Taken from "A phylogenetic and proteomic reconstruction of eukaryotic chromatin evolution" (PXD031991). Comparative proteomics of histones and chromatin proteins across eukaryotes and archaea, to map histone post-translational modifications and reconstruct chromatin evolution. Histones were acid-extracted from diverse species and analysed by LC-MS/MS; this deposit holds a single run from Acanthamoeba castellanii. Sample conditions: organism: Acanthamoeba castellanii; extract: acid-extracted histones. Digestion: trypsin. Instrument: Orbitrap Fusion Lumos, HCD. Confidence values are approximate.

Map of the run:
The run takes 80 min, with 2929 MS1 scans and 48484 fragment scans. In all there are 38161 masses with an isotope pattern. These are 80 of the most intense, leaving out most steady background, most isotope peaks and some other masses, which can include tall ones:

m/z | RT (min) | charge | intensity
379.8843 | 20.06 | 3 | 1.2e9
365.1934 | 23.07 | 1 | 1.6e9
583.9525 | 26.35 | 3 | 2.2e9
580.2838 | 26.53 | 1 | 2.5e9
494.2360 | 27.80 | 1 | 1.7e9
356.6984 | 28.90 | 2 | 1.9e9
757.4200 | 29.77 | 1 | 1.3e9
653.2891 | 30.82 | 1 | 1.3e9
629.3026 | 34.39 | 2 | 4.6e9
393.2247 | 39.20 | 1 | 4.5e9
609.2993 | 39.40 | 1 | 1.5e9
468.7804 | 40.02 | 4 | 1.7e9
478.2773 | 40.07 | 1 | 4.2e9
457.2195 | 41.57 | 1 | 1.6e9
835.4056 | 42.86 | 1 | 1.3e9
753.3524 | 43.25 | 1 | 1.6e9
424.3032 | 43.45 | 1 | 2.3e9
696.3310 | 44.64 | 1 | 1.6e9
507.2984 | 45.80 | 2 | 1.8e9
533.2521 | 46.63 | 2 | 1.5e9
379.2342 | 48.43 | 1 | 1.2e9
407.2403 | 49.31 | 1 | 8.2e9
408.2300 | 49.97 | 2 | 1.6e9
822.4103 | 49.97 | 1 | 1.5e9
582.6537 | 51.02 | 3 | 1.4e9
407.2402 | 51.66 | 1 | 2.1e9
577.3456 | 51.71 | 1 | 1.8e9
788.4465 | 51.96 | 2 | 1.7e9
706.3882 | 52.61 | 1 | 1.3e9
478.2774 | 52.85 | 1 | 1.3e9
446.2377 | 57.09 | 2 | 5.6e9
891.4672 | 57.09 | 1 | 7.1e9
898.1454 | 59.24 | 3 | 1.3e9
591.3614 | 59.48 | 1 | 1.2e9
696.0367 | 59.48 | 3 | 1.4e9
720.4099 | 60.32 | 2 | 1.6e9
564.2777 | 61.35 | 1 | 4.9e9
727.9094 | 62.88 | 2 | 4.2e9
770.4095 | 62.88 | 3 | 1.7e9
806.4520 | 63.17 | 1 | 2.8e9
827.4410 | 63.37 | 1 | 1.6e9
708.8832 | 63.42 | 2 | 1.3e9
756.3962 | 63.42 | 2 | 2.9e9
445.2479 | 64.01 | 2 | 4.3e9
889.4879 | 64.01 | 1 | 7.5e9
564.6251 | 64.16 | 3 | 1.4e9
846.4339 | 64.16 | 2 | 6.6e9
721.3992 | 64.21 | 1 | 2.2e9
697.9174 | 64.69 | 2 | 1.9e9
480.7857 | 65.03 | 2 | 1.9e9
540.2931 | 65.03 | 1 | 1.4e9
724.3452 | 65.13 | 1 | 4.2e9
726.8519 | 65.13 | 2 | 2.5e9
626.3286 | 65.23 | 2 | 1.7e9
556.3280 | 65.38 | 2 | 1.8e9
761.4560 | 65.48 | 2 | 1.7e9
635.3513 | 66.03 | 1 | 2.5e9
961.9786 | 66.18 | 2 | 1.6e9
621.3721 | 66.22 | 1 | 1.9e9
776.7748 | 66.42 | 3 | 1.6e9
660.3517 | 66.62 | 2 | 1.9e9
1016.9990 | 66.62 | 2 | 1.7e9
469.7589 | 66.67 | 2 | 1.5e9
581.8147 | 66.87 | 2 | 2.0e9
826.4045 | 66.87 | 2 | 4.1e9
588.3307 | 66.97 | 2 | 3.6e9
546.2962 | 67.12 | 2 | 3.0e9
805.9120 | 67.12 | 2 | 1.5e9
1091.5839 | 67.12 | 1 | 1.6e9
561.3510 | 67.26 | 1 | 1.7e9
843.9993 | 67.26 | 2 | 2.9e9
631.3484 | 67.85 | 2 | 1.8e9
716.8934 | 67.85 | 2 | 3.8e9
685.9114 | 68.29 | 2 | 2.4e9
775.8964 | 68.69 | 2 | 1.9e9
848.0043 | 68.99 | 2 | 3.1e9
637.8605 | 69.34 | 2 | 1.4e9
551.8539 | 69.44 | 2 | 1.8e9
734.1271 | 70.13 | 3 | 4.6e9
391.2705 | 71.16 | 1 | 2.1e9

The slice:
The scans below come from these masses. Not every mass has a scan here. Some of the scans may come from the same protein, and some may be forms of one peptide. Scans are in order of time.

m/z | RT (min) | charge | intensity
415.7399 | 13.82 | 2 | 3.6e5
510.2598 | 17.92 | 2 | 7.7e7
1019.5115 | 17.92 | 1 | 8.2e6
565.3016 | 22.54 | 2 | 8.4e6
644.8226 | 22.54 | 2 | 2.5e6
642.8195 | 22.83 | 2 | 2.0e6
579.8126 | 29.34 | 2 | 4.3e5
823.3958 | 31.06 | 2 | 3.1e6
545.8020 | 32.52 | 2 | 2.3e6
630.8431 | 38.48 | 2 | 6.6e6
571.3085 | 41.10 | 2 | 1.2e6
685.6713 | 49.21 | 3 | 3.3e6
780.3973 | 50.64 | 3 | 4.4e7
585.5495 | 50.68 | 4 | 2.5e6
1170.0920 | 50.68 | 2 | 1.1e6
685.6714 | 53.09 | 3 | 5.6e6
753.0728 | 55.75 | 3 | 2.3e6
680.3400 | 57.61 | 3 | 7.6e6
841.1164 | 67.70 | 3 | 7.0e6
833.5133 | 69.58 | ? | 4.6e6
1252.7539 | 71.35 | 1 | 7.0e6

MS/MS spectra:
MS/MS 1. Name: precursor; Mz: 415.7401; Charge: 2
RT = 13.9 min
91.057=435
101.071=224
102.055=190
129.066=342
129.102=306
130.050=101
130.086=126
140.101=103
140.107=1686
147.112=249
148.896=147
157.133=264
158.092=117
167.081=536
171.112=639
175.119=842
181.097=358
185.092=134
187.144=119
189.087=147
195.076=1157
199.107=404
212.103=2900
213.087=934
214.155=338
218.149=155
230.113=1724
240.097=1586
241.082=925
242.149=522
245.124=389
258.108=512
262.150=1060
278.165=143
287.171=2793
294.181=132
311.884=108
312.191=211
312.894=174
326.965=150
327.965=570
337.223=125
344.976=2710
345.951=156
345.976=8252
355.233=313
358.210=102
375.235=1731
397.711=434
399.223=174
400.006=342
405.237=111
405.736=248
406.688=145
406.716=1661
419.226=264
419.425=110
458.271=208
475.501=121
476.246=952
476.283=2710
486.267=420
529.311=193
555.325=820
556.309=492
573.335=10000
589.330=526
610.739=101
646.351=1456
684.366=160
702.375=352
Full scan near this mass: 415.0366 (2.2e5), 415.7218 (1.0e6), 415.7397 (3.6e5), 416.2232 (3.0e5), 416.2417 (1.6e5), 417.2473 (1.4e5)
Ion assignments: 147.112 y1 +K | 218.149 y2 +A | 419.226 y5 +GGS | 476.246 y6 +G | 589.330 y7 +L | 646.351 y8 +G | 242.149 b2 +K[Propionyl]G | 355.233 b3 +L | 684.366 b8 | 129.102 y1-H2O | 130.086 y1-NH3 | 287.171 y3-H2O | 230.113 y6-NH3++ | 337.223 b3-H2O | 157.133 a1 | 214.155 a2
First choice: K[Propionyl]GLGGGSAK, 90%
Source protein: Uncharacterized protein (NVIE_004540, A0A060HGB8, Nitrososphaera viennensis)

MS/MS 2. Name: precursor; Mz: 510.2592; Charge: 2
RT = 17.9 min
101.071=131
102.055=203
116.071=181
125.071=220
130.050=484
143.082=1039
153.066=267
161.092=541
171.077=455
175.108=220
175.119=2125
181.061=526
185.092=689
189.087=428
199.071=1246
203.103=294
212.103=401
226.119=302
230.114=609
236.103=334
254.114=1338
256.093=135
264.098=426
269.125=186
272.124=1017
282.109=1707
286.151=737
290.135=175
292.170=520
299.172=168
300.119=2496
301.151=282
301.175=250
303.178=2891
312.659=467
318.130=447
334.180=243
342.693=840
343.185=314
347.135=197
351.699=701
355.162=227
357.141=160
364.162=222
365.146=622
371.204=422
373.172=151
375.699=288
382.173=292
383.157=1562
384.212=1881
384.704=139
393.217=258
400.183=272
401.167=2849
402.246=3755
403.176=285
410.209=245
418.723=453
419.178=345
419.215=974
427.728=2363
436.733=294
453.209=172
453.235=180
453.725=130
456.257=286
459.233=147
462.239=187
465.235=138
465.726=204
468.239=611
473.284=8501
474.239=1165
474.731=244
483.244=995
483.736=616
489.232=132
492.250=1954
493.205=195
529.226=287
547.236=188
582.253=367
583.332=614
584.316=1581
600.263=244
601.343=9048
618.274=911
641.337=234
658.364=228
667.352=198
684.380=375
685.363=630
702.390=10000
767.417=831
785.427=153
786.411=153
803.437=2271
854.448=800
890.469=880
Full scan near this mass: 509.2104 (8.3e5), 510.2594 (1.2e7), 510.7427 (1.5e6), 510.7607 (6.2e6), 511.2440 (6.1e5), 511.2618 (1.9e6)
Ion assignments: 175.119 y1 +R | 303.178 y2 +Q | 402.246 y3 +V | 473.284 y4 +A | 601.343 y5 +Q | 301.175 y5++ | 702.390 y6 +T | 351.699 y6++ | 803.437 y7 +T | 890.469 y8 +S | 130.050 b1 +[Acetyl]-S | 318.130 b3 +ST | 419.178 b4 +T | 547.236 b5 +Q | 618.274 b6 +A | 286.151 y2-NH3 | 456.257 y4-NH3 | 584.316 y5-NH3 | 684.380 y6-H2O | 685.363 y6-NH3 | 342.693 y6-H2O++ | 343.185 y6-NH3++ | 785.427 y7-H2O | 786.411 y7-NH3 | 393.217 y7-H2O++ | 436.733 y8-H2O++ | 199.071 b2-H2O | 300.119 b3-H2O | 401.167 b4-H2O | 529.226 b5-H2O | 600.263 b6-H2O | 102.055 a1 | 189.087 a2 | 290.135 a3 | 175.108 internal-TT-CO | 185.092 internal-TT-H2O | 203.103 internal-TT | 212.103 internal-TQ-H2O | 230.114 internal-TQ | 299.172 internal-QAV | 301.151 internal-TQA | 101.071 Q immonium
First choice: [Acetyl]-SSTTQAVQR, 99%
Source protein: Large ribosomal subunit protein uL10 (rpl10p, A0A060HH77, Nitrososphaera viennensis)

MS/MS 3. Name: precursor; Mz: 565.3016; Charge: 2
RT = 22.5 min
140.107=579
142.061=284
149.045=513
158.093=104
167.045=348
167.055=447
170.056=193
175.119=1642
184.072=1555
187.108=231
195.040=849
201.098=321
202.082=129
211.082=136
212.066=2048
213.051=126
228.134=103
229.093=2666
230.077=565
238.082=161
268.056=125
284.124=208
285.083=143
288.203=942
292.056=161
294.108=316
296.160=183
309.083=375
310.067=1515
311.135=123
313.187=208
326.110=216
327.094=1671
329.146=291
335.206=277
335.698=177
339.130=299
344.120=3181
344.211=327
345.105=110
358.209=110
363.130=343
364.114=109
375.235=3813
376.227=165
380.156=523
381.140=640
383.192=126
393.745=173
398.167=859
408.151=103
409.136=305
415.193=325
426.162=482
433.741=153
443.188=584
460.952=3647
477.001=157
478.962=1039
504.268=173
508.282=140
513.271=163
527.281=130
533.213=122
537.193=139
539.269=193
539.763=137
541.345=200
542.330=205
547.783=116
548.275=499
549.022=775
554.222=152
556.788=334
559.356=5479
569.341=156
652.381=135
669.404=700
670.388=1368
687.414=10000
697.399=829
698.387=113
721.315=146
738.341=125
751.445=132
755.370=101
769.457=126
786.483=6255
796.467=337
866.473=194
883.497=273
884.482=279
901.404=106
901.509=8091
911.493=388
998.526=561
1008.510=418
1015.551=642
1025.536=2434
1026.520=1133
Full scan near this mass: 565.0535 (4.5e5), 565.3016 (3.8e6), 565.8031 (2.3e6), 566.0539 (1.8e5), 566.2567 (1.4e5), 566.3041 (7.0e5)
Ion assignments: 175.119 y1 +R | 288.203 y2 +I | 375.235 y3 +S | 559.356 y4 +K[Propionyl] | 687.414 y5 +Q | 344.211 y5++ | 786.483 y6 +V | 393.745 y6++ | 901.509 y7 +D | 1015.551 y8 +N | 508.282 y8++ | 229.093 b2 +NN | 344.120 b3 +D | 443.188 b4 +V | 755.370 b6 +QK[Propionyl] | 158.093 y1-NH3 | 358.209 y3-NH3 | 541.345 y4-H2O | 542.330 y4-NH3 | 669.404 y5-H2O | 670.388 y5-NH3 | 335.206 y5-H2O++ | 335.698 y5-NH3++ | 769.457 y6-NH3 | 883.497 y7-H2O | 884.482 y7-NH3 | 998.526 y8-NH3 | 211.082 b2-H2O | 212.066 b2-NH3 | 326.110 b3-H2O | 327.094 b3-NH3 | 426.162 b4-NH3 | 554.222 b5-NH3 | 738.341 b6-NH3 | 201.098 a2 | 415.193 a4 | 556.788 parent-NH3++ | 202.082 internal-ND-CO | 228.134 internal-VQ | 230.077 internal-ND | 313.187 internal-QK[Propionyl] | 329.146 internal-NDV | 527.281 internal-DVQK[Propionyl]
First choice: NNDVQK[Propionyl]SIR, 90%
Source protein: UPF0147 protein NVIE_006610 (NVIE_006610, A0A060HMR4, Nitrososphaera viennensis)

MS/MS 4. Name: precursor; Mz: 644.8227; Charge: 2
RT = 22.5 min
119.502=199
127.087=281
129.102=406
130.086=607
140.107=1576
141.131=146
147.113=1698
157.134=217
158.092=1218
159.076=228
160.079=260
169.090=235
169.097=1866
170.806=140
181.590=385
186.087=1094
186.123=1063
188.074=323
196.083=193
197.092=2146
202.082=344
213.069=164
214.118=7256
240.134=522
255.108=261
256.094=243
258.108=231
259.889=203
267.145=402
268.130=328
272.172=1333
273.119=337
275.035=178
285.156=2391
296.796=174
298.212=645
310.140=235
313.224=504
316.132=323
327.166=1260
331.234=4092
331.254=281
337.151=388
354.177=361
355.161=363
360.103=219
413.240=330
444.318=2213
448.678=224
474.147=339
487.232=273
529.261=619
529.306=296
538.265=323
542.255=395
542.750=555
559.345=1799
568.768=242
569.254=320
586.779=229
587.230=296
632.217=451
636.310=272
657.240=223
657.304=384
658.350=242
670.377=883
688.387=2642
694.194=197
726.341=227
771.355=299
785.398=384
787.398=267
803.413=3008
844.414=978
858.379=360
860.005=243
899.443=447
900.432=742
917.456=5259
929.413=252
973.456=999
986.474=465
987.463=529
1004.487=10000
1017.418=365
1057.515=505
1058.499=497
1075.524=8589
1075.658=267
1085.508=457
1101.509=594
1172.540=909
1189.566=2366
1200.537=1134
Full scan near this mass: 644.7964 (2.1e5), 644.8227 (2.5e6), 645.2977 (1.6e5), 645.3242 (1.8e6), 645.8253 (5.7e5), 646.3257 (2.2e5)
Ion assignments: 147.113 y1 +K | 331.234 y2 +K[Propionyl] | 444.318 y3 +L | 559.345 y4 +D | 688.387 y5 +E | 803.413 y6 +D | 917.456 y7 +N | 1004.487 y8 +S | 1075.524 y9 +A | 538.265 y9++ | 1189.566 y10 +N | 214.118 b2 +VN | 285.156 b3 +A | 129.102 y1-H2O | 130.086 y1-NH3 | 313.224 y2-H2O | 670.377 y5-H2O | 785.398 y6-H2O | 899.443 y7-H2O | 900.432 y7-NH3 | 986.474 y8-H2O | 987.463 y8-NH3 | 1057.515 y9-H2O | 1058.499 y9-NH3 | 529.261 y9-H2O++ | 1172.540 y10-NH3 | 586.779 y10-NH3++ | 197.092 b2-NH3 | 267.145 b3-H2O | 268.130 b3-NH3 | 354.177 b4-H2O | 355.161 b4-NH3 | 186.123 a2 | 636.310 parent-NH3++ | 158.092 internal-NA-CO | 159.076 internal-AS | 186.087 internal-NA | 202.082 internal-SN | 255.108 internal-NAS-H2O | 273.119 internal-NAS | 298.212 internal-LK[Propionyl] | 360.103 internal-DED | 413.240 internal-DLK[Propionyl] | 474.147 internal-NDED
First choice: VNASNDEDLK[Propionyl]K, 90%
Source protein: Putative transcriptional regulator, AsnC family (NVIE_006070, A0A060HHJ3, Nitrososphaera viennensis)

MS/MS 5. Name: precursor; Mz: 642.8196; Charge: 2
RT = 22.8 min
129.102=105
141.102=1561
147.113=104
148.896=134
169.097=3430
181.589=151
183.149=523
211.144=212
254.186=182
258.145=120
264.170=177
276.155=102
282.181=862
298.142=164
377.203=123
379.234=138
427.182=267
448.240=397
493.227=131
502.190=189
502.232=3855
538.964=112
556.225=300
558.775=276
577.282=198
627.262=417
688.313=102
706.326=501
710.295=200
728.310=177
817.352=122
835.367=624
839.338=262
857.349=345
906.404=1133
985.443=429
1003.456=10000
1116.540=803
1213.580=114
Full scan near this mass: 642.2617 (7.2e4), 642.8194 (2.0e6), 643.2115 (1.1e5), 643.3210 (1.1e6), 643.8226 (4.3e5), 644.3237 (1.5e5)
Ion assignments: 147.113 y1 +K | 276.155 y2 +E | 377.203 y3 +T | 448.240 y4 +A | 577.282 y5 +E | 706.326 y6 +E | 835.367 y7 +E | 906.404 y8 +A | 1003.456 y9 +P | 502.232 y9++ | 1116.540 y10 +I | 558.775 y10++ | 169.097 b2 +AP | 282.181 b3 +I | 379.234 b4 +P | 129.102 y1-H2O | 258.145 y2-H2O | 688.313 y6-H2O | 817.352 y7-H2O | 985.443 y9-H2O | 493.227 y9-H2O++ | 264.170 b3-H2O | 141.102 a2 | 254.186 a3 | 183.149 internal-PI-CO | 211.144 internal-PI | 298.142 internal-PAE | 427.182 internal-PAEE | 556.225 internal-PAEEE | 627.262 internal-PAEEEA
First choice: APIPAEEEATEK, 99%
Source protein: Uncharacterized protein (NVIE_010650, A0A060HNZ6, Nitrososphaera viennensis)

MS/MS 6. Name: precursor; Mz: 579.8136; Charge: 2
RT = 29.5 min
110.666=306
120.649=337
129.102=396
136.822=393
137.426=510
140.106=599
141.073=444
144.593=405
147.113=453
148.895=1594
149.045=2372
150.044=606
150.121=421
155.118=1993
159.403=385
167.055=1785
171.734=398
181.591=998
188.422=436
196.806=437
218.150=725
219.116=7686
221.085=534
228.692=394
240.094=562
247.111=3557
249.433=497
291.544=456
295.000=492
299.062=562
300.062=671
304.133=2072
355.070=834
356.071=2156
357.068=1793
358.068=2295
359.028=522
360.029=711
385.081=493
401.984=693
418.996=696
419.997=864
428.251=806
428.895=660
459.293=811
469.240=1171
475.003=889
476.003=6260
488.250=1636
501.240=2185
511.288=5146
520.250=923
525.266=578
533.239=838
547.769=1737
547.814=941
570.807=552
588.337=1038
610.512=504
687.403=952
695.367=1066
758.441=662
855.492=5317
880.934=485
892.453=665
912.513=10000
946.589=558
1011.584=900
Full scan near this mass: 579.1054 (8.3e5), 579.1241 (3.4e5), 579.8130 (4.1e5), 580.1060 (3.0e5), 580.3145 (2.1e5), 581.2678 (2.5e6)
Ion assignments: 147.113 y1 +K | 218.150 y2 +A | 459.293 y4 +QI | 588.337 y5 +E | 687.403 y6 +V | 758.441 y7 +A | 855.492 y8 +P | 428.251 y8++ | 912.513 y9 +G | 1011.584 y10 +V | 247.111 b2 +M[Oxidation]V | 304.133 b3 +G | 129.102 y1-H2O | 219.116 a2 | 547.814 parent-CH4SO++ | 570.807 parent-H2O++ | 525.266 internal-PAVEQ
First choice: M[Oxidation]VGPAVEQIAK, 99%
Source protein: Thioredoxin (trxA2, A0A060HW80, Nitrososphaera viennensis)

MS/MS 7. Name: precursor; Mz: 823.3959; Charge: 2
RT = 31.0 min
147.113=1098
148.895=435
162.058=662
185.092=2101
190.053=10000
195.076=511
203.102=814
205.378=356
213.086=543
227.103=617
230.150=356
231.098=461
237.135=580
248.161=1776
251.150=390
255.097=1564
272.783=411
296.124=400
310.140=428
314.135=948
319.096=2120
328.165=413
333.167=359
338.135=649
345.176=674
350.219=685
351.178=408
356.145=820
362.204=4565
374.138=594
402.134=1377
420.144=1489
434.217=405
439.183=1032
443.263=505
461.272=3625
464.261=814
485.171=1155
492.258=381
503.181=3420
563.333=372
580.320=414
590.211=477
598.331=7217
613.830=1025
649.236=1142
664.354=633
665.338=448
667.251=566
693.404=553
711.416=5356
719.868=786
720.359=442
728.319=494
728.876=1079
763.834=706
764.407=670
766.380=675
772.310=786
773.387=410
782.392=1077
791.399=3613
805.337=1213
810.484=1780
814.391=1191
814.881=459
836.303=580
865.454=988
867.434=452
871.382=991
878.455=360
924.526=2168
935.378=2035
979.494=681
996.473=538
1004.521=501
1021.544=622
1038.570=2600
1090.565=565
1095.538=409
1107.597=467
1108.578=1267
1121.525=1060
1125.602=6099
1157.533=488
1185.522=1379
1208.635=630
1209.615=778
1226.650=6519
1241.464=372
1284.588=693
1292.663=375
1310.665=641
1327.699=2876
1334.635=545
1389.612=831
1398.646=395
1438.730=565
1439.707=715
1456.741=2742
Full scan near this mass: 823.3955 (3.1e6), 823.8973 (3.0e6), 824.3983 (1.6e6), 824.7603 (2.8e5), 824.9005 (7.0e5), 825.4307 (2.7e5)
Ion assignments: 147.113 y1 +K | 248.161 y2 +T | 362.204 y3 +N | 461.272 y4 +V | 598.331 y5 +H | 711.416 y6 +L | 810.484 y7 +V | 924.526 y8 +N | 1038.570 y9 +N | 1125.602 y10 +S | 1226.650 y11 +T | 613.830 y11++ | 1327.699 y12 +T | 664.354 y12++ | 1456.741 y13 +E | 728.876 y13++ | 190.053 b1 +[Acetyl]-M[Oxidation] | 319.096 b2 +E | 420.144 b3 +T | 836.303 b7 | 935.378 b8 +V | 1185.522 b10 +LH | 1284.588 b11 +V | 230.150 y2-H2O | 345.176 y3-NH3 | 443.263 y4-H2O | 580.320 y5-H2O | 693.404 y6-H2O | 1021.544 y9-NH3 | 1107.597 y10-H2O | 1108.578 y10-NH3 | 1208.635 y11-H2O | 1209.615 y11-NH3 | 1310.665 y12-NH3 | 1438.730 y13-H2O | 1439.707 y13-NH3 | 719.868 y13-H2O++ | 720.359 y13-NH3++ | 255.097 b2-CH4SO | 356.145 b3-CH4SO | 402.134 b3-H2O | 503.181 b4-H2O | 590.211 b5-H2O | 772.310 b7-CH4SO | 871.382 b8-CH4SO | 1121.525 b10-CH4SO | 1334.635 b12-CH4SO | 162.058 a1 | 1157.533 a10 | 791.399 parent-CH4SO++ | 814.391 parent-H2O++ | 814.881 parent-NH3++ | 185.092 internal-TT-H2O | 203.102 internal-TT | 213.086 internal-ET-H2O | 231.098 internal-ET | 237.135 internal-HV | 251.150 internal-LH | 328.165 internal-NNV | 350.219 internal-VLH | 351.178 internal-HVN | 464.261 internal-NVLH
First choice: [Acetyl]-M[Oxidation]ETTSNNVLHVNTK, 99%
Source protein: Thioredoxin (trxA2, A0A060HW80, Nitrososphaera viennensis)

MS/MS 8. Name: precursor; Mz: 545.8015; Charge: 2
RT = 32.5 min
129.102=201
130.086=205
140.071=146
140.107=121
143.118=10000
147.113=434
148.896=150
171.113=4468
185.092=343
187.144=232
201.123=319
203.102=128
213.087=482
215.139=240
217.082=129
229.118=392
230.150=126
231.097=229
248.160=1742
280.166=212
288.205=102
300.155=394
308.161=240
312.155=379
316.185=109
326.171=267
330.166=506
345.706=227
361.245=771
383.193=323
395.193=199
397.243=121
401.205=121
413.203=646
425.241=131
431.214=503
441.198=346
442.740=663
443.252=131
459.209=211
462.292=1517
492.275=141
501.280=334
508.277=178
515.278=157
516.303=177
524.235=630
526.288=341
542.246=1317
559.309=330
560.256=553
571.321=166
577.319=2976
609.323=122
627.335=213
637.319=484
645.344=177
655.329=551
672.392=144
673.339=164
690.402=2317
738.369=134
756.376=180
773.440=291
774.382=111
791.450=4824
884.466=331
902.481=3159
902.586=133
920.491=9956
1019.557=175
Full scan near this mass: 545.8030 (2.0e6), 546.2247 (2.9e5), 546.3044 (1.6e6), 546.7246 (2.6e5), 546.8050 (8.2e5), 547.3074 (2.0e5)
Ion assignments: 147.113 y1 +K | 248.160 y2 +T | 361.245 y3 +I | 462.292 y4 +T | 577.319 y5 +D | 690.402 y6 +L | 345.706 y6++ | 791.450 y7 +T | 920.491 y8 +E | 1019.557 y9 +V | 171.113 b2 +AV | 300.155 b3 +E | 401.205 b4 +T | 129.102 y1-H2O | 130.086 y1-NH3 | 230.150 y2-H2O | 559.309 y5-H2O | 672.392 y6-H2O | 773.440 y7-H2O | 902.481 y8-H2O | 501.280 y9-H2O++ | 383.193 b4-H2O | 143.118 a2 | 187.144 internal-TL-CO | 201.123 internal-VE-CO | 203.102 internal-ET-CO | 213.087 internal-ET-H2O | 215.139 internal-TL | 217.082 internal-DT | 229.118 internal-VE | 231.097 internal-ET | 312.155 internal-VET-H2O | 316.185 internal-TIT | 330.166 internal-VET | 431.214 internal-TLDT | 443.252 internal-VETL | 459.209 internal-ETLD
First choice: AVETLDTITK, 99%
Source protein: UPF0147 protein NVIE_006610 (NVIE_006610, A0A060HMR4, Nitrososphaera viennensis)

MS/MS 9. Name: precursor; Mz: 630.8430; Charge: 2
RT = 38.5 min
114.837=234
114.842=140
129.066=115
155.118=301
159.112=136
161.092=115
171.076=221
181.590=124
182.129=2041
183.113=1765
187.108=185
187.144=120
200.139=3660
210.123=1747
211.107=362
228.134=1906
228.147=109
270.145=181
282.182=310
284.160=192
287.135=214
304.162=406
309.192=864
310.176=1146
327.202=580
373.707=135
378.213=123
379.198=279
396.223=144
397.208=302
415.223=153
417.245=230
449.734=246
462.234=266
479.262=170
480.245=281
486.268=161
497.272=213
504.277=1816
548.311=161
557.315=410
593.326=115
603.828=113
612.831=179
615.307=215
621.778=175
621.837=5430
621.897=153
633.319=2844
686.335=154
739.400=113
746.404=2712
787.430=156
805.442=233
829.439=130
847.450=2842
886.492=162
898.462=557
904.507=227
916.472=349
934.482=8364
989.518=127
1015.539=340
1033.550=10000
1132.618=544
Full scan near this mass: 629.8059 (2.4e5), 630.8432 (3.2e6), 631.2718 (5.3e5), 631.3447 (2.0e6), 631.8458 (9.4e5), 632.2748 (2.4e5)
Ion assignments: 304.162 y2 +RE | 417.245 y3 +I | 504.277 y4 +S | 633.319 y5 +E | 746.404 y6 +L | 373.707 y6++ | 847.450 y7 +T | 934.482 y8 +S | 1033.550 y9 +V | 1132.618 y10 +V | 228.134 b2 +QV | 327.202 b3 +V | 557.315 b10++ | 287.135 y2-NH3 | 486.268 y4-H2O | 615.307 y5-H2O | 829.439 y7-H2O | 415.223 y7-H2O++ | 916.472 y8-H2O | 1015.539 y9-H2O | 210.123 b2-H2O | 211.107 b2-NH3 | 309.192 b3-H2O | 310.176 b3-NH3 | 396.223 b4-H2O | 397.208 b4-NH3 | 497.272 b5-H2O | 739.400 b7-H2O | 548.311 b10-H2O++ | 200.139 a2 | 621.837 parent-H2O++ | 159.112 internal-VS-CO | 187.108 internal-VS
First choice: QVVSTLESIRE, 99%
Source protein: UPF0147 protein NVIE_006610 (NVIE_006610, A0A060HMR4, Nitrososphaera viennensis)

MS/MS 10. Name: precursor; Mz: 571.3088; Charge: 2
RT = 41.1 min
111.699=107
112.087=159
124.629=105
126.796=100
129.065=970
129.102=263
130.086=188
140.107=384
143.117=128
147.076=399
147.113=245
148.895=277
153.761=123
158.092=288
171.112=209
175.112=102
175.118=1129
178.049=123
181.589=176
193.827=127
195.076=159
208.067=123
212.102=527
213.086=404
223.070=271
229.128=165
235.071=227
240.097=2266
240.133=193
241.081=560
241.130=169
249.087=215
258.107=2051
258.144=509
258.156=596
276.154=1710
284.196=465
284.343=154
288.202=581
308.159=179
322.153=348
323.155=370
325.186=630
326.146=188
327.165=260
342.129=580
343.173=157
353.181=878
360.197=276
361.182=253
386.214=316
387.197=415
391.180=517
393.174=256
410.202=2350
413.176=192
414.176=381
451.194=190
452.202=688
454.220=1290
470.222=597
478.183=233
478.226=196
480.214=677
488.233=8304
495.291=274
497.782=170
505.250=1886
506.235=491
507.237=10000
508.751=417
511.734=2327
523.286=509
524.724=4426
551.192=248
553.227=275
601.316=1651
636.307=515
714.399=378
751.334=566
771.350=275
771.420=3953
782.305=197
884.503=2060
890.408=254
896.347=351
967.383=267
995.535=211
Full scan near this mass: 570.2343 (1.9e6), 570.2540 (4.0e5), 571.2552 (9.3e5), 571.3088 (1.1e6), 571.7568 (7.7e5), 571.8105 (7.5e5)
Ion assignments: 147.113 y1 +K | 276.154 y2 +E | 391.180 y3 +D | 488.233 y4 +P | 601.316 y5 +I | 714.399 y6 +L | 771.420 y7 +G | 386.214 y7++ | 884.503 y8 +I | 258.107 b2 +EQ | 129.102 y1-H2O | 130.086 y1-NH3 | 258.144 y2-H2O | 470.222 y4-H2O | 995.535 y9-NH3 | 497.782 y9-H2O++ | 240.097 b2-H2O | 241.081 b2-NH3 | 353.181 b3-H2O | 410.202 b4-H2O | 523.286 b5-H2O | 143.117 internal-IG-CO | 171.112 internal-IG | 213.086 internal-PD | 284.196 internal-IGL | 342.129 internal-PDE
First choice: EQIGLIPDEK, 99%
Source protein: Uncharacterized protein (NVIE_004540, A0A060HGB8, Nitrososphaera viennensis)

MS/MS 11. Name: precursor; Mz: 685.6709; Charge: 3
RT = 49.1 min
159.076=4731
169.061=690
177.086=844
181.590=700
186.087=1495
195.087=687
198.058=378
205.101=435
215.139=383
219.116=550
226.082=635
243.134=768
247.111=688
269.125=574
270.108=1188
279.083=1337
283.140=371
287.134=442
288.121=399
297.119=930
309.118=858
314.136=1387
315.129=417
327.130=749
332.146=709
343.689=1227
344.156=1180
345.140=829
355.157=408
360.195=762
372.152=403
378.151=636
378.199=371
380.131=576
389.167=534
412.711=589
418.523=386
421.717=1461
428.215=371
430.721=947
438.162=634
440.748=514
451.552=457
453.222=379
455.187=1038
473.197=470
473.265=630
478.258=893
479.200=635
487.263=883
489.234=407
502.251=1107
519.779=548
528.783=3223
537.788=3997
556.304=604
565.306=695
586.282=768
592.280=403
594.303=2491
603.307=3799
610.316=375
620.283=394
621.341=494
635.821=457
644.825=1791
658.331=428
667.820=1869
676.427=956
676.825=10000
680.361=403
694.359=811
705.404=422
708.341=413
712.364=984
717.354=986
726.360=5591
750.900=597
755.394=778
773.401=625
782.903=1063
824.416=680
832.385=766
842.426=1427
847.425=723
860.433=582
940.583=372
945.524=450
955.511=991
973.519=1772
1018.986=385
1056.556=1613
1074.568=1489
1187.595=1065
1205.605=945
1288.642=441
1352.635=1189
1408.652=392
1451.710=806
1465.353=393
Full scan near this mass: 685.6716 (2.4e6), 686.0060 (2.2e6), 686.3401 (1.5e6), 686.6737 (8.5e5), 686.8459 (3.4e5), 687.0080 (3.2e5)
Ion assignments: 177.086 y2 +GT | 195.087 b2 +GH | 332.146 b3 +H | 389.167 b4 +G | 502.251 b5 +I | 343.689 b6++ +K[Propionyl] | 773.401 b7 +S | 860.433 b8 +S | 430.721 b8++ | 973.519 b9 +L | 487.263 b9++ | 1074.568 b10 +T | 537.788 b10++ | 1205.605 b11 +M | 603.307 b11++ | 1352.635 b12 +M[Oxidation] | 676.825 b12++ | 1451.710 b13 +V | 726.360 b13++ | 782.903 b14++ +I | 847.425 b15++ +E | 159.076 y2-H2O | 287.134 y3-H2O | 288.121 y3-NH3 | 344.156 y4-H2O | 345.140 y4-NH3 | 473.197 y5-H2O | 586.282 y6-H2O | 832.385 y8-H2O | 314.136 b3-H2O | 755.394 b7-H2O | 378.199 b7-H2O++ | 842.426 b8-H2O | 421.717 b8-H2O++ | 955.511 b9-H2O | 478.258 b9-H2O++ | 1056.556 b10-H2O | 528.783 b10-H2O++ | 1187.595 b11-H2O | 594.303 b11-H2O++ | 1288.642 b12-CH4SO | 667.820 b12-H2O++ | 717.354 b13-H2O++ | 945.524 a9 | 186.087 internal-GQ | 215.139 internal-LT | 219.116 internal-M[Oxidation]V-CO | 243.134 internal-IE | 247.111 internal-M[Oxidation]V | 279.083 internal-MM[Oxidation] | 297.119 internal-EGQ-H2O | 315.129 internal-EGQ | 360.195 internal-M[Oxidation]VI | 372.152 internal-EGQG | 378.151 internal-MM[Oxidation]V | 380.131 internal-TMM[Oxidation] | 428.215 internal-IEGQ | 479.200 internal-TMM[Oxidation]V | 489.234 internal-M[Oxidation]VIE
First choice: GHHGIK[Propionyl]SSLTMM[Oxidation]VIEGQGT, 90%
Source protein: Putative transcriptional regulator, AsnC family (NVIE_006070, A0A060HHJ3, Nitrososphaera viennensis)

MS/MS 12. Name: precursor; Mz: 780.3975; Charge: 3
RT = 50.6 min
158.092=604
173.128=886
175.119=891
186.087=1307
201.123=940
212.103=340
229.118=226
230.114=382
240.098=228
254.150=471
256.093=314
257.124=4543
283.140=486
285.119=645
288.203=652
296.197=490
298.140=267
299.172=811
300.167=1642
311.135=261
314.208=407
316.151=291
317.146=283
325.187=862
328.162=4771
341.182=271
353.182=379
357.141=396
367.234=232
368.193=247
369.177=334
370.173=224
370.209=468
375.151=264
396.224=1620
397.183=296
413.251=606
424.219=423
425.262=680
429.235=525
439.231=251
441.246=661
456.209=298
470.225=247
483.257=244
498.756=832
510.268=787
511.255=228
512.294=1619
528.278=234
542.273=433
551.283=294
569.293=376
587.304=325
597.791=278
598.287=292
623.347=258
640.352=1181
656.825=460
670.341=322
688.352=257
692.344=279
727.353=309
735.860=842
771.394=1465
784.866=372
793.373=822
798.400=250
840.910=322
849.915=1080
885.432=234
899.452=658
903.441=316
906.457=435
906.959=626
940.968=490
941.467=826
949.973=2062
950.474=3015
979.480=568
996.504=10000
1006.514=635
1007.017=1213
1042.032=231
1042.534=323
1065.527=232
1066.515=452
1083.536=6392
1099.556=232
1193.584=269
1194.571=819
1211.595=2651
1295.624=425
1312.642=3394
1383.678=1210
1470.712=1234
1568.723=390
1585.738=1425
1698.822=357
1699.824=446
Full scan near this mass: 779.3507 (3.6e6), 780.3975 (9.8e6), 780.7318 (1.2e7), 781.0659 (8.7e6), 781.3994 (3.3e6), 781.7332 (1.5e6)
Ion assignments: 175.119 y1 +R | 288.203 y2 +I | 425.262 y3 +H | 512.294 y4 +S | 640.352 y5 +Q | 771.394 y6 +M | 899.452 y7 +Q | 996.504 y8 +P | 498.756 y8++ | 1083.536 y9 +S | 542.273 y9++ | 1211.595 y10 +Q | 1312.642 y11 +T | 656.825 y11++ | 1383.678 y12 +A | 692.344 y12++ | 1470.712 y13 +S | 735.860 y13++ | 1585.738 y14 +D | 793.373 y14++ | 1698.822 y15 +L | 849.915 y15++ | 906.457 y16++ +L | 949.973 y17++ +S | 1006.514 y18++ +I | 1042.032 y19++ +A | 257.124 b3 +AAN | 328.162 b4 +A | 441.246 b5 +I | 528.278 b6 +S | 1699.824 b17 | 158.092 y1-NH3 | 979.480 y8-NH3 | 1065.527 y9-H2O | 1066.515 y9-NH3 | 1193.584 y10-H2O | 1194.571 y10-NH3 | 597.791 y10-NH3++ | 1295.624 y11-NH3 | 727.353 y13-NH3++ | 1568.723 y14-NH3 | 784.866 y14-NH3++ | 840.910 y15-H2O++ | 940.968 y17-H2O++ | 941.467 y17-NH3++ | 240.098 b3-NH3 | 311.135 b4-NH3 | 424.219 b5-NH3 | 510.268 b6-H2O | 511.255 b6-NH3 | 623.347 b7-H2O | 300.167 a4 | 413.251 a5 | 173.128 internal-IS-CO | 186.087 internal-AN | 201.123 internal-IS | 212.103 internal-TQ-H2O | 229.118 internal-LD | 230.114 internal-TQ | 296.197 internal-ISL-H2O | 298.140 internal-LDS-H2O | 299.172 internal-NAI | 314.208 internal-ISL | 316.151 internal-LDS | 317.146 internal-TQS | 370.209 internal-ANAI | 375.151 internal-DSAT | 429.235 internal-SLLD | 906.959 y16++ iso1 | 950.474 y17++ iso1 | 1007.017 y18++ iso1 | 1042.534 y19++ iso1
First choice: AANAISLLDSATQSPQMQSHIR, 99%
Source protein: UPF0147 protein NVIE_006610 (NVIE_006610, A0A060HMR4, Nitrososphaera viennensis)

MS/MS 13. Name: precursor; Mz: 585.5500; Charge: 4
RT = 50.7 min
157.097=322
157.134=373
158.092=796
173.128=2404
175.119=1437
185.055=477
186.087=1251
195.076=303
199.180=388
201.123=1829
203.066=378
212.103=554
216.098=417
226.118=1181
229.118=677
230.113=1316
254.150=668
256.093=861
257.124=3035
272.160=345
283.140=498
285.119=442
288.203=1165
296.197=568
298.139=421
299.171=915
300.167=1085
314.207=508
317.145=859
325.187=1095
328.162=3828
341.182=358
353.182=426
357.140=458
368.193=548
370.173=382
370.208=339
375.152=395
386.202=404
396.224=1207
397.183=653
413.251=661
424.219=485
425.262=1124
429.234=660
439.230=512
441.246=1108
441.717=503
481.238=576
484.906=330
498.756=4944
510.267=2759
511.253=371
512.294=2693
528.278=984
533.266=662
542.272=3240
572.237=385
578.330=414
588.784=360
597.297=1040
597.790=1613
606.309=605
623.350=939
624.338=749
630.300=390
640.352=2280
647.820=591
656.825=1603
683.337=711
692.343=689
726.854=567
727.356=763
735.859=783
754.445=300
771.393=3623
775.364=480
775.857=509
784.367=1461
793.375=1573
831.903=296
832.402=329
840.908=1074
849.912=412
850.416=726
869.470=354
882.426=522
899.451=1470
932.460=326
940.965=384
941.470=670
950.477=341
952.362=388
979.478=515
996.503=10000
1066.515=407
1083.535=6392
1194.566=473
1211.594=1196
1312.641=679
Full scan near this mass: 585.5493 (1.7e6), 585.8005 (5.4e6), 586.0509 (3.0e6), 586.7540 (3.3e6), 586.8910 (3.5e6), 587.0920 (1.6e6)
The same neutral mass as scan 12, at another charge and at about the same time. Shared peaks include scan 12's y9++, y10, y11, y11++, y12++, y13++, y14++ and y15++.
Ion assignments: 175.119 y1 +R | 288.203 y2 +I | 425.262 y3 +H | 512.294 y4 +S | 640.352 y5 +Q | 771.393 y6 +M | 386.202 y6++ | 899.451 y7 +Q | 996.503 y8 +P | 498.756 y8++ | 1083.535 y9 +S | 542.272 y9++ | 1211.594 y10 +Q | 1312.641 y11 +T | 656.825 y11++ | 692.343 y12++ +A | 735.859 y13++ +S | 793.375 y14++ +D | 849.912 y15++ +L | 257.124 b3 +AAN | 328.162 b4 +A | 441.246 b5 +I | 528.278 b6 +S | 754.445 b8 +LL | 869.470 b9 +D | 158.092 y1-NH3 | 882.426 y7-NH3 | 441.717 y7-NH3++ | 979.478 y8-NH3 | 1066.515 y9-NH3 | 533.266 y9-H2O++ | 1194.566 y10-NH3 | 597.297 y10-H2O++ | 597.790 y10-NH3++ | 647.820 y11-H2O++ | 683.337 y12-H2O++ | 726.854 y13-H2O++ | 784.367 y14-H2O++ | 840.908 y15-H2O++ | 940.965 y17-H2O++ | 424.219 b5-NH3 | 510.267 b6-H2O | 511.253 b6-NH3 | 623.350 b7-H2O | 624.338 b7-NH3 | 300.167 a4 | 413.251 a5 | 173.128 internal-IS-CO | 185.055 internal-DS-H2O | 186.087 internal-AN | 201.123 internal-IS | 203.066 internal-DS | 212.103 internal-TQ-H2O | 216.098 internal-QS | 226.118 internal-PQ | 229.118 internal-LD | 230.113 internal-TQ | 254.150 internal-AIS-H2O | 272.160 internal-AIS | 296.197 internal-ISL-H2O | 299.171 internal-NAI | 314.207 internal-ISL | 317.145 internal-TQS | 370.208 internal-ANAI | 375.152 internal-DSAT | 429.234 internal-SLLD | 727.356 y13-H2O++ iso1 | 850.416 y15++ iso1 | 941.470 y17-H2O++ iso1
First choice: AANAISLLDSATQSPQMQSHIR, 99%
Source protein: UPF0147 protein NVIE_006610 (NVIE_006610, A0A060HMR4, Nitrososphaera viennensis)

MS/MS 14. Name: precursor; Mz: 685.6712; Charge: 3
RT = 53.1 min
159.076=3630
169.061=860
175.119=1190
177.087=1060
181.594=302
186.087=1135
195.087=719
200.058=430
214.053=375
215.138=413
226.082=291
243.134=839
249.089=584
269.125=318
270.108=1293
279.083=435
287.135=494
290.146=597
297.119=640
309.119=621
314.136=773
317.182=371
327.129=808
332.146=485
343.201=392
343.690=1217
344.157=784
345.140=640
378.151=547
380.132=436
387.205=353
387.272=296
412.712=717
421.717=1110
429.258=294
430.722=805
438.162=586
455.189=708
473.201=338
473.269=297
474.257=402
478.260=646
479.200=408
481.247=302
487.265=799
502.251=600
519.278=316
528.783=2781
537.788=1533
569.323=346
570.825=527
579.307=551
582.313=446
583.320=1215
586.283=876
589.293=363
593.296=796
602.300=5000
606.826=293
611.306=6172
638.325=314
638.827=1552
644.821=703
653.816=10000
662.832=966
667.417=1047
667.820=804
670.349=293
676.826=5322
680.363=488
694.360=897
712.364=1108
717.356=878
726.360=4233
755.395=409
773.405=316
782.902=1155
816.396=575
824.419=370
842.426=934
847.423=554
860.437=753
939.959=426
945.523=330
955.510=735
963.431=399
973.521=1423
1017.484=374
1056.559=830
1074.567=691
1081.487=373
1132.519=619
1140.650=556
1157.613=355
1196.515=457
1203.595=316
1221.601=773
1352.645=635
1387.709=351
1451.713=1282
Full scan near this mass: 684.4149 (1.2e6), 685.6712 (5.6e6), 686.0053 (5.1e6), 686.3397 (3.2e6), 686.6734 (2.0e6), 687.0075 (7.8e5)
The same precursor as scan 11, but 4 min later. A modification may sit on another residue here, which would move the fragments between the two sites. Shared peaks include that scan's b10++, b12, b12++, b13, b13++, b14++, b15++ and y2.
Ion assignments: 177.087 y2 +GT | 195.087 b2 +GH | 332.146 b3 +H | 502.251 b5 +GI | 343.690 b6++ +K[Propionyl] | 773.405 b7 +S | 387.205 b7++ | 860.437 b8 +S | 430.722 b8++ | 973.521 b9 +L | 487.265 b9++ | 1074.567 b10 +T | 537.788 b10++ | 1221.601 b11 +M[Oxidation] | 611.306 b11++ | 1352.645 b12 +M | 676.826 b12++ | 1451.713 b13 +V | 726.360 b13++ | 782.902 b14++ +I | 847.423 b15++ +E | 939.959 b17++ +GQ | 159.076 y2-H2O | 287.135 y3-H2O | 344.157 y4-H2O | 345.140 y4-NH3 | 473.201 y5-H2O | 586.283 y6-H2O | 816.396 y8-H2O | 963.431 y9-H2O | 314.136 b3-H2O | 755.395 b7-H2O | 842.426 b8-H2O | 421.717 b8-H2O++ | 955.510 b9-H2O | 478.260 b9-H2O++ | 1056.559 b10-H2O | 528.783 b10-H2O++ | 1157.613 b11-CH4SO | 1203.595 b11-H2O | 602.300 b11-H2O++ | 667.820 b12-H2O++ | 1387.709 b13-CH4SO | 717.356 b13-H2O++ | 474.257 a5 | 945.523 a9 | 186.087 internal-GQ | 215.138 internal-LT | 243.134 internal-IE | 249.089 internal-TM[Oxidation] | 279.083 internal-M[Oxidation]M | 378.151 internal-M[Oxidation]MV | 380.132 internal-TM[Oxidation]M | 479.200 internal-TM[Oxidation]MV
First choice: GHHGIK[Propionyl]SSLTM[Oxidation]MVIEGQGT, 90%
Source protein: Putative transcriptional regulator, AsnC family (NVIE_006070, A0A060HHJ3, Nitrososphaera viennensis)

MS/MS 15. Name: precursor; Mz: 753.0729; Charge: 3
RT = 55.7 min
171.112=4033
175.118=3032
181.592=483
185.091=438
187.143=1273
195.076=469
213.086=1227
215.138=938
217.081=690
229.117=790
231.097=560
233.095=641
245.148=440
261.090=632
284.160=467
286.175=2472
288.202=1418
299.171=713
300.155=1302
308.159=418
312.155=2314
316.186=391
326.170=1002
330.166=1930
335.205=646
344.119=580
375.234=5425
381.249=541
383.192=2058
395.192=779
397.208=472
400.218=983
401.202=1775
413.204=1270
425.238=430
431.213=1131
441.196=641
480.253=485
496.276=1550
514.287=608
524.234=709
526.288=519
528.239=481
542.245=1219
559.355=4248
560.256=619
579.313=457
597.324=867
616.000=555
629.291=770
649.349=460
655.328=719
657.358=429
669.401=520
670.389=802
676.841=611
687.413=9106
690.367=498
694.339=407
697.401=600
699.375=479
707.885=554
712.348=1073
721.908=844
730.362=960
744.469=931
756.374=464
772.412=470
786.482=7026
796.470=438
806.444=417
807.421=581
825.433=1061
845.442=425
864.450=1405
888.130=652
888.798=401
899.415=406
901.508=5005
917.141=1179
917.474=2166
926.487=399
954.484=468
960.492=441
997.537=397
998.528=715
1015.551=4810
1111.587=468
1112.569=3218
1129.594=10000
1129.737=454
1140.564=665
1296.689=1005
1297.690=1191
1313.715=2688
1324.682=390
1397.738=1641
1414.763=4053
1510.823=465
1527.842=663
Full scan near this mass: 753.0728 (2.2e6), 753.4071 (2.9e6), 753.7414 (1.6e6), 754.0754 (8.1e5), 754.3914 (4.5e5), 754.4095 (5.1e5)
Relative to scan 3, this peptide measures about 1127.61 Da heavier. The peaks in common include that scan's y1, y2, y3, y4, y5, y6, y7 and y8.
Ion assignments: 175.118 y1 +R | 288.202 y2 +I | 375.234 y3 +S | 559.355 y4 +K[Propionyl] | 687.413 y5 +Q | 786.482 y6 +V | 901.508 y7 +D | 1015.551 y8 +N | 1129.594 y9 +N | 1313.715 y10 +K[Propionyl] | 657.358 y10++ | 1414.763 y11 +T | 707.885 y11++ | 1527.842 y12 +I | 171.112 b2 +AV | 300.155 b3 +E | 401.202 b4 +T | 514.287 b5 +L | 730.362 b7 +DT | 669.401 y5-H2O | 670.389 y5-NH3 | 335.205 y5-H2O++ | 997.537 y8-H2O | 998.528 y8-NH3 | 1112.569 y9-NH3 | 1296.689 y10-NH3 | 1397.738 y11-NH3 | 699.375 y11-NH3++ | 1510.823 y12-NH3 | 806.444 y13-NH3++ | 383.192 b4-H2O | 496.276 b5-H2O | 712.348 b7-H2O | 825.433 b8-H2O | 926.487 b9-H2O | 1111.587 b10-NH3 | 187.143 internal-TL-CO | 213.086 internal-ET-H2O | 215.138 internal-TL | 217.081 internal-DT | 229.117 internal-VE | 231.097 internal-ET | 286.175 internal-TK[Propionyl] | 299.171 internal-K[Propionyl]N | 312.155 internal-VET-H2O | 316.186 internal-TIT | 330.166 internal-VET | 344.119 internal-NND | 400.218 internal-TK[Propionyl]N | 431.213 internal-TLDT | 528.239 internal-K[Propionyl]NND | 1297.690 y10-NH3 iso1
First choice: AVETLDTITK[Propionyl]NNDVQK[Propionyl]SIR, 90%
Source protein: UPF0147 protein NVIE_006610 (NVIE_006610, A0A060HMR4, Nitrososphaera viennensis)

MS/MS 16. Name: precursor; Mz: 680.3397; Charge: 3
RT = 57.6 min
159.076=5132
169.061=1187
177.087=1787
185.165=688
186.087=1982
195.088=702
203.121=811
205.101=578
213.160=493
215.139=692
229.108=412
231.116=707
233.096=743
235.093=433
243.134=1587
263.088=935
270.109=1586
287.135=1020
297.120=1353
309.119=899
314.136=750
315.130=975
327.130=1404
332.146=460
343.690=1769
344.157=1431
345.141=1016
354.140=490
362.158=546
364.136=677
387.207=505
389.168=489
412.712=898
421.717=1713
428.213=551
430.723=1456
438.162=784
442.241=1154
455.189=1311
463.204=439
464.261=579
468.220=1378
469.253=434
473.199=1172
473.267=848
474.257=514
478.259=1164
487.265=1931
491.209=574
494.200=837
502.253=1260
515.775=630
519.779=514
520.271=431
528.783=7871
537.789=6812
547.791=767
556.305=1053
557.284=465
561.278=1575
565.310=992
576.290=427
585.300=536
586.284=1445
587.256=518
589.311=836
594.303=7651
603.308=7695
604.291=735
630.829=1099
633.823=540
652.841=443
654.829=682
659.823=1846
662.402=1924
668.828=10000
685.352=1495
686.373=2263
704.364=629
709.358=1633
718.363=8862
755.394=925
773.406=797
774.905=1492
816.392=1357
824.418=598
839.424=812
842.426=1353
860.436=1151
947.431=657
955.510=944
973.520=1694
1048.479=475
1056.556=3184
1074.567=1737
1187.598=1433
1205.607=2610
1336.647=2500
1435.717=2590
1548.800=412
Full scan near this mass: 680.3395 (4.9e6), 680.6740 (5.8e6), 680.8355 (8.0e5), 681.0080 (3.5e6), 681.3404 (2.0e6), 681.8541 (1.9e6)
Against scan 11, the neutral mass is about 15.99 Da lighter. Recurring here: scan 11's b8++, b9, b9++, b10, b10++, b11, b11++ and y2. Moved by the same mass, divided by the ion's charge: scan 11's b12 to 1336.647, b12++ to 668.828, b13 to 1435.717, b13++ to 718.363, b14++ to 774.905.
Ion assignments: 177.087 y2 +GT | 491.209 y5 +EGQ | 604.291 y6 +I | 195.088 b2 +GH | 332.146 b3 +H | 389.168 b4 +G | 502.253 b5 +I | 686.373 b6 +K[Propionyl] | 343.690 b6++ | 773.406 b7 +S | 387.207 b7++ | 860.436 b8 +S | 430.723 b8++ | 973.520 b9 +L | 487.265 b9++ | 1074.567 b10 +T | 537.789 b10++ | 1205.607 b11 +M | 603.308 b11++ | 1336.647 b12 +M | 668.828 b12++ | 1435.717 b13 +V | 718.363 b13++ | 1548.800 b14 +I | 774.905 b14++ | 839.424 b15++ +E | 159.076 y2-H2O | 287.135 y3-H2O | 344.157 y4-H2O | 345.141 y4-NH3 | 473.199 y5-H2O | 586.284 y6-H2O | 685.352 y7-H2O | 816.392 y8-H2O | 947.431 y9-H2O | 1048.479 y10-H2O | 314.136 b3-H2O | 755.394 b7-H2O | 842.426 b8-H2O | 421.717 b8-H2O++ | 955.510 b9-H2O | 478.259 b9-H2O++ | 1056.556 b10-H2O | 528.783 b10-H2O++ | 1187.598 b11-H2O | 594.303 b11-H2O++ | 659.823 b12-H2O++ | 709.358 b13-H2O++ | 474.257 a5 | 185.165 internal-VI-CO | 186.087 internal-GQ | 203.121 internal-MV-CO | 205.101 internal-TM-CO | 213.160 internal-VI | 215.139 internal-LT | 231.116 internal-MV | 233.096 internal-TM | 235.093 internal-MM-CO | 243.134 internal-IE | 263.088 internal-MM | 297.120 internal-EGQ-H2O | 315.130 internal-EGQ | 362.158 internal-MMV | 364.136 internal-TMM | 428.213 internal-IEGQ | 463.204 internal-TMMV
First choice: GHHGIK[Propionyl]SSLTMMVIEGQGT, 90%
Source protein: Putative transcriptional regulator, AsnC family (NVIE_006070, A0A060HHJ3, Nitrososphaera viennensis)

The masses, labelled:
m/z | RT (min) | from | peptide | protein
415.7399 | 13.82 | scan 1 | K[Propionyl]GLGGGSAK | Uncharacterized protein (A0A060HGB8)
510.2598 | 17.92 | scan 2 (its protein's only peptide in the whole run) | [Acetyl]-SSTTQAVQR | rpl10p (rests on one peptide)
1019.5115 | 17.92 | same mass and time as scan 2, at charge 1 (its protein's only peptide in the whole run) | [Acetyl]-SSTTQAVQR | rpl10p (rests on one peptide)
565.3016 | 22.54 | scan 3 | NNDVQK[Propionyl]SIR | UPF0147 protein NVIE_006610 (A0A060HMR4)
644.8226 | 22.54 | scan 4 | VNASNDEDLK[Propionyl]K | Putative transcriptional regulator, AsnC family (A0A060HHJ3)
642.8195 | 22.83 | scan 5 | APIPAEEEATEK | Uncharacterized protein (A0A060HNZ6)
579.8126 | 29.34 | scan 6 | M[Oxidation]VGPAVEQIAK | trxA2
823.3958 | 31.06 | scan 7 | [Acetyl]-M[Oxidation]ETTSNNVLHVNTK | trxA2
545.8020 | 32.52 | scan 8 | AVETLDTITK | UPF0147 protein NVIE_006610 (A0A060HMR4)
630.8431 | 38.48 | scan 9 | QVVSTLESIRE | UPF0147 protein NVIE_006610 (A0A060HMR4)
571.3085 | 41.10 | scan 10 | EQIGLIPDEK | Uncharacterized protein (A0A060HGB8)
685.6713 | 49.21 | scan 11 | GHHGIK[Propionyl]SSLTMM[Oxidation]VIEGQGT | Putative transcriptional regulator, AsnC family (A0A060HHJ3)
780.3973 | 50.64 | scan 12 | AANAISLLDSATQSPQMQSHIR | UPF0147 protein NVIE_006610 (A0A060HMR4)
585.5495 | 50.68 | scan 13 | AANAISLLDSATQSPQMQSHIR | UPF0147 protein NVIE_006610 (A0A060HMR4)
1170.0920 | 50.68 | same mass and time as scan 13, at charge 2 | AANAISLLDSATQSPQMQSHIR | UPF0147 protein NVIE_006610 (A0A060HMR4)
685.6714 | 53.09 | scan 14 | GHHGIK[Propionyl]SSLTM[Oxidation]MVIEGQGT | Putative transcriptional regulator, AsnC family (A0A060HHJ3)
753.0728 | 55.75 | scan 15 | AVETLDTITK[Propionyl]NNDVQK[Propionyl]SIR | UPF0147 protein NVIE_006610 (A0A060HMR4)
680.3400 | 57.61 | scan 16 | GHHGIK[Propionyl]SSLTMMVIEGQGT | Putative transcriptional regulator, AsnC family (A0A060HHJ3)
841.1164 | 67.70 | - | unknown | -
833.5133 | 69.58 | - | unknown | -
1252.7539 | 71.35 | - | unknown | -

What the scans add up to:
- Scans 1 and 10: 2 peptides of Uncharacterized protein (NVIE_004540, A0A060HGB8, Nitrososphaera viennensis). These scans cover residues 48-56 and 70-79 of its 82 residues.
- Scans 3, 8, 9, 12, 13 and 15: 5 peptides of UPF0147 protein NVIE_006610 (NVIE_006610, A0A060HMR4, Nitrososphaera viennensis). These scans cover residues 23-41, 63-84 and 89-99 of its 99 residues.
- Scans 4, 11, 14 and 16: 2 peptides of Putative transcriptional regulator, AsnC family (NVIE_006070, A0A060HHJ3, Nitrososphaera viennensis). These scans cover residues 44-54 and 61-79 of its 79 residues.
- Scans 6 and 7: 2 peptides of Thioredoxin (trxA2, A0A060HW80, Nitrososphaera viennensis). These scans cover residues 1-14 and 41-51 of its 114 residues.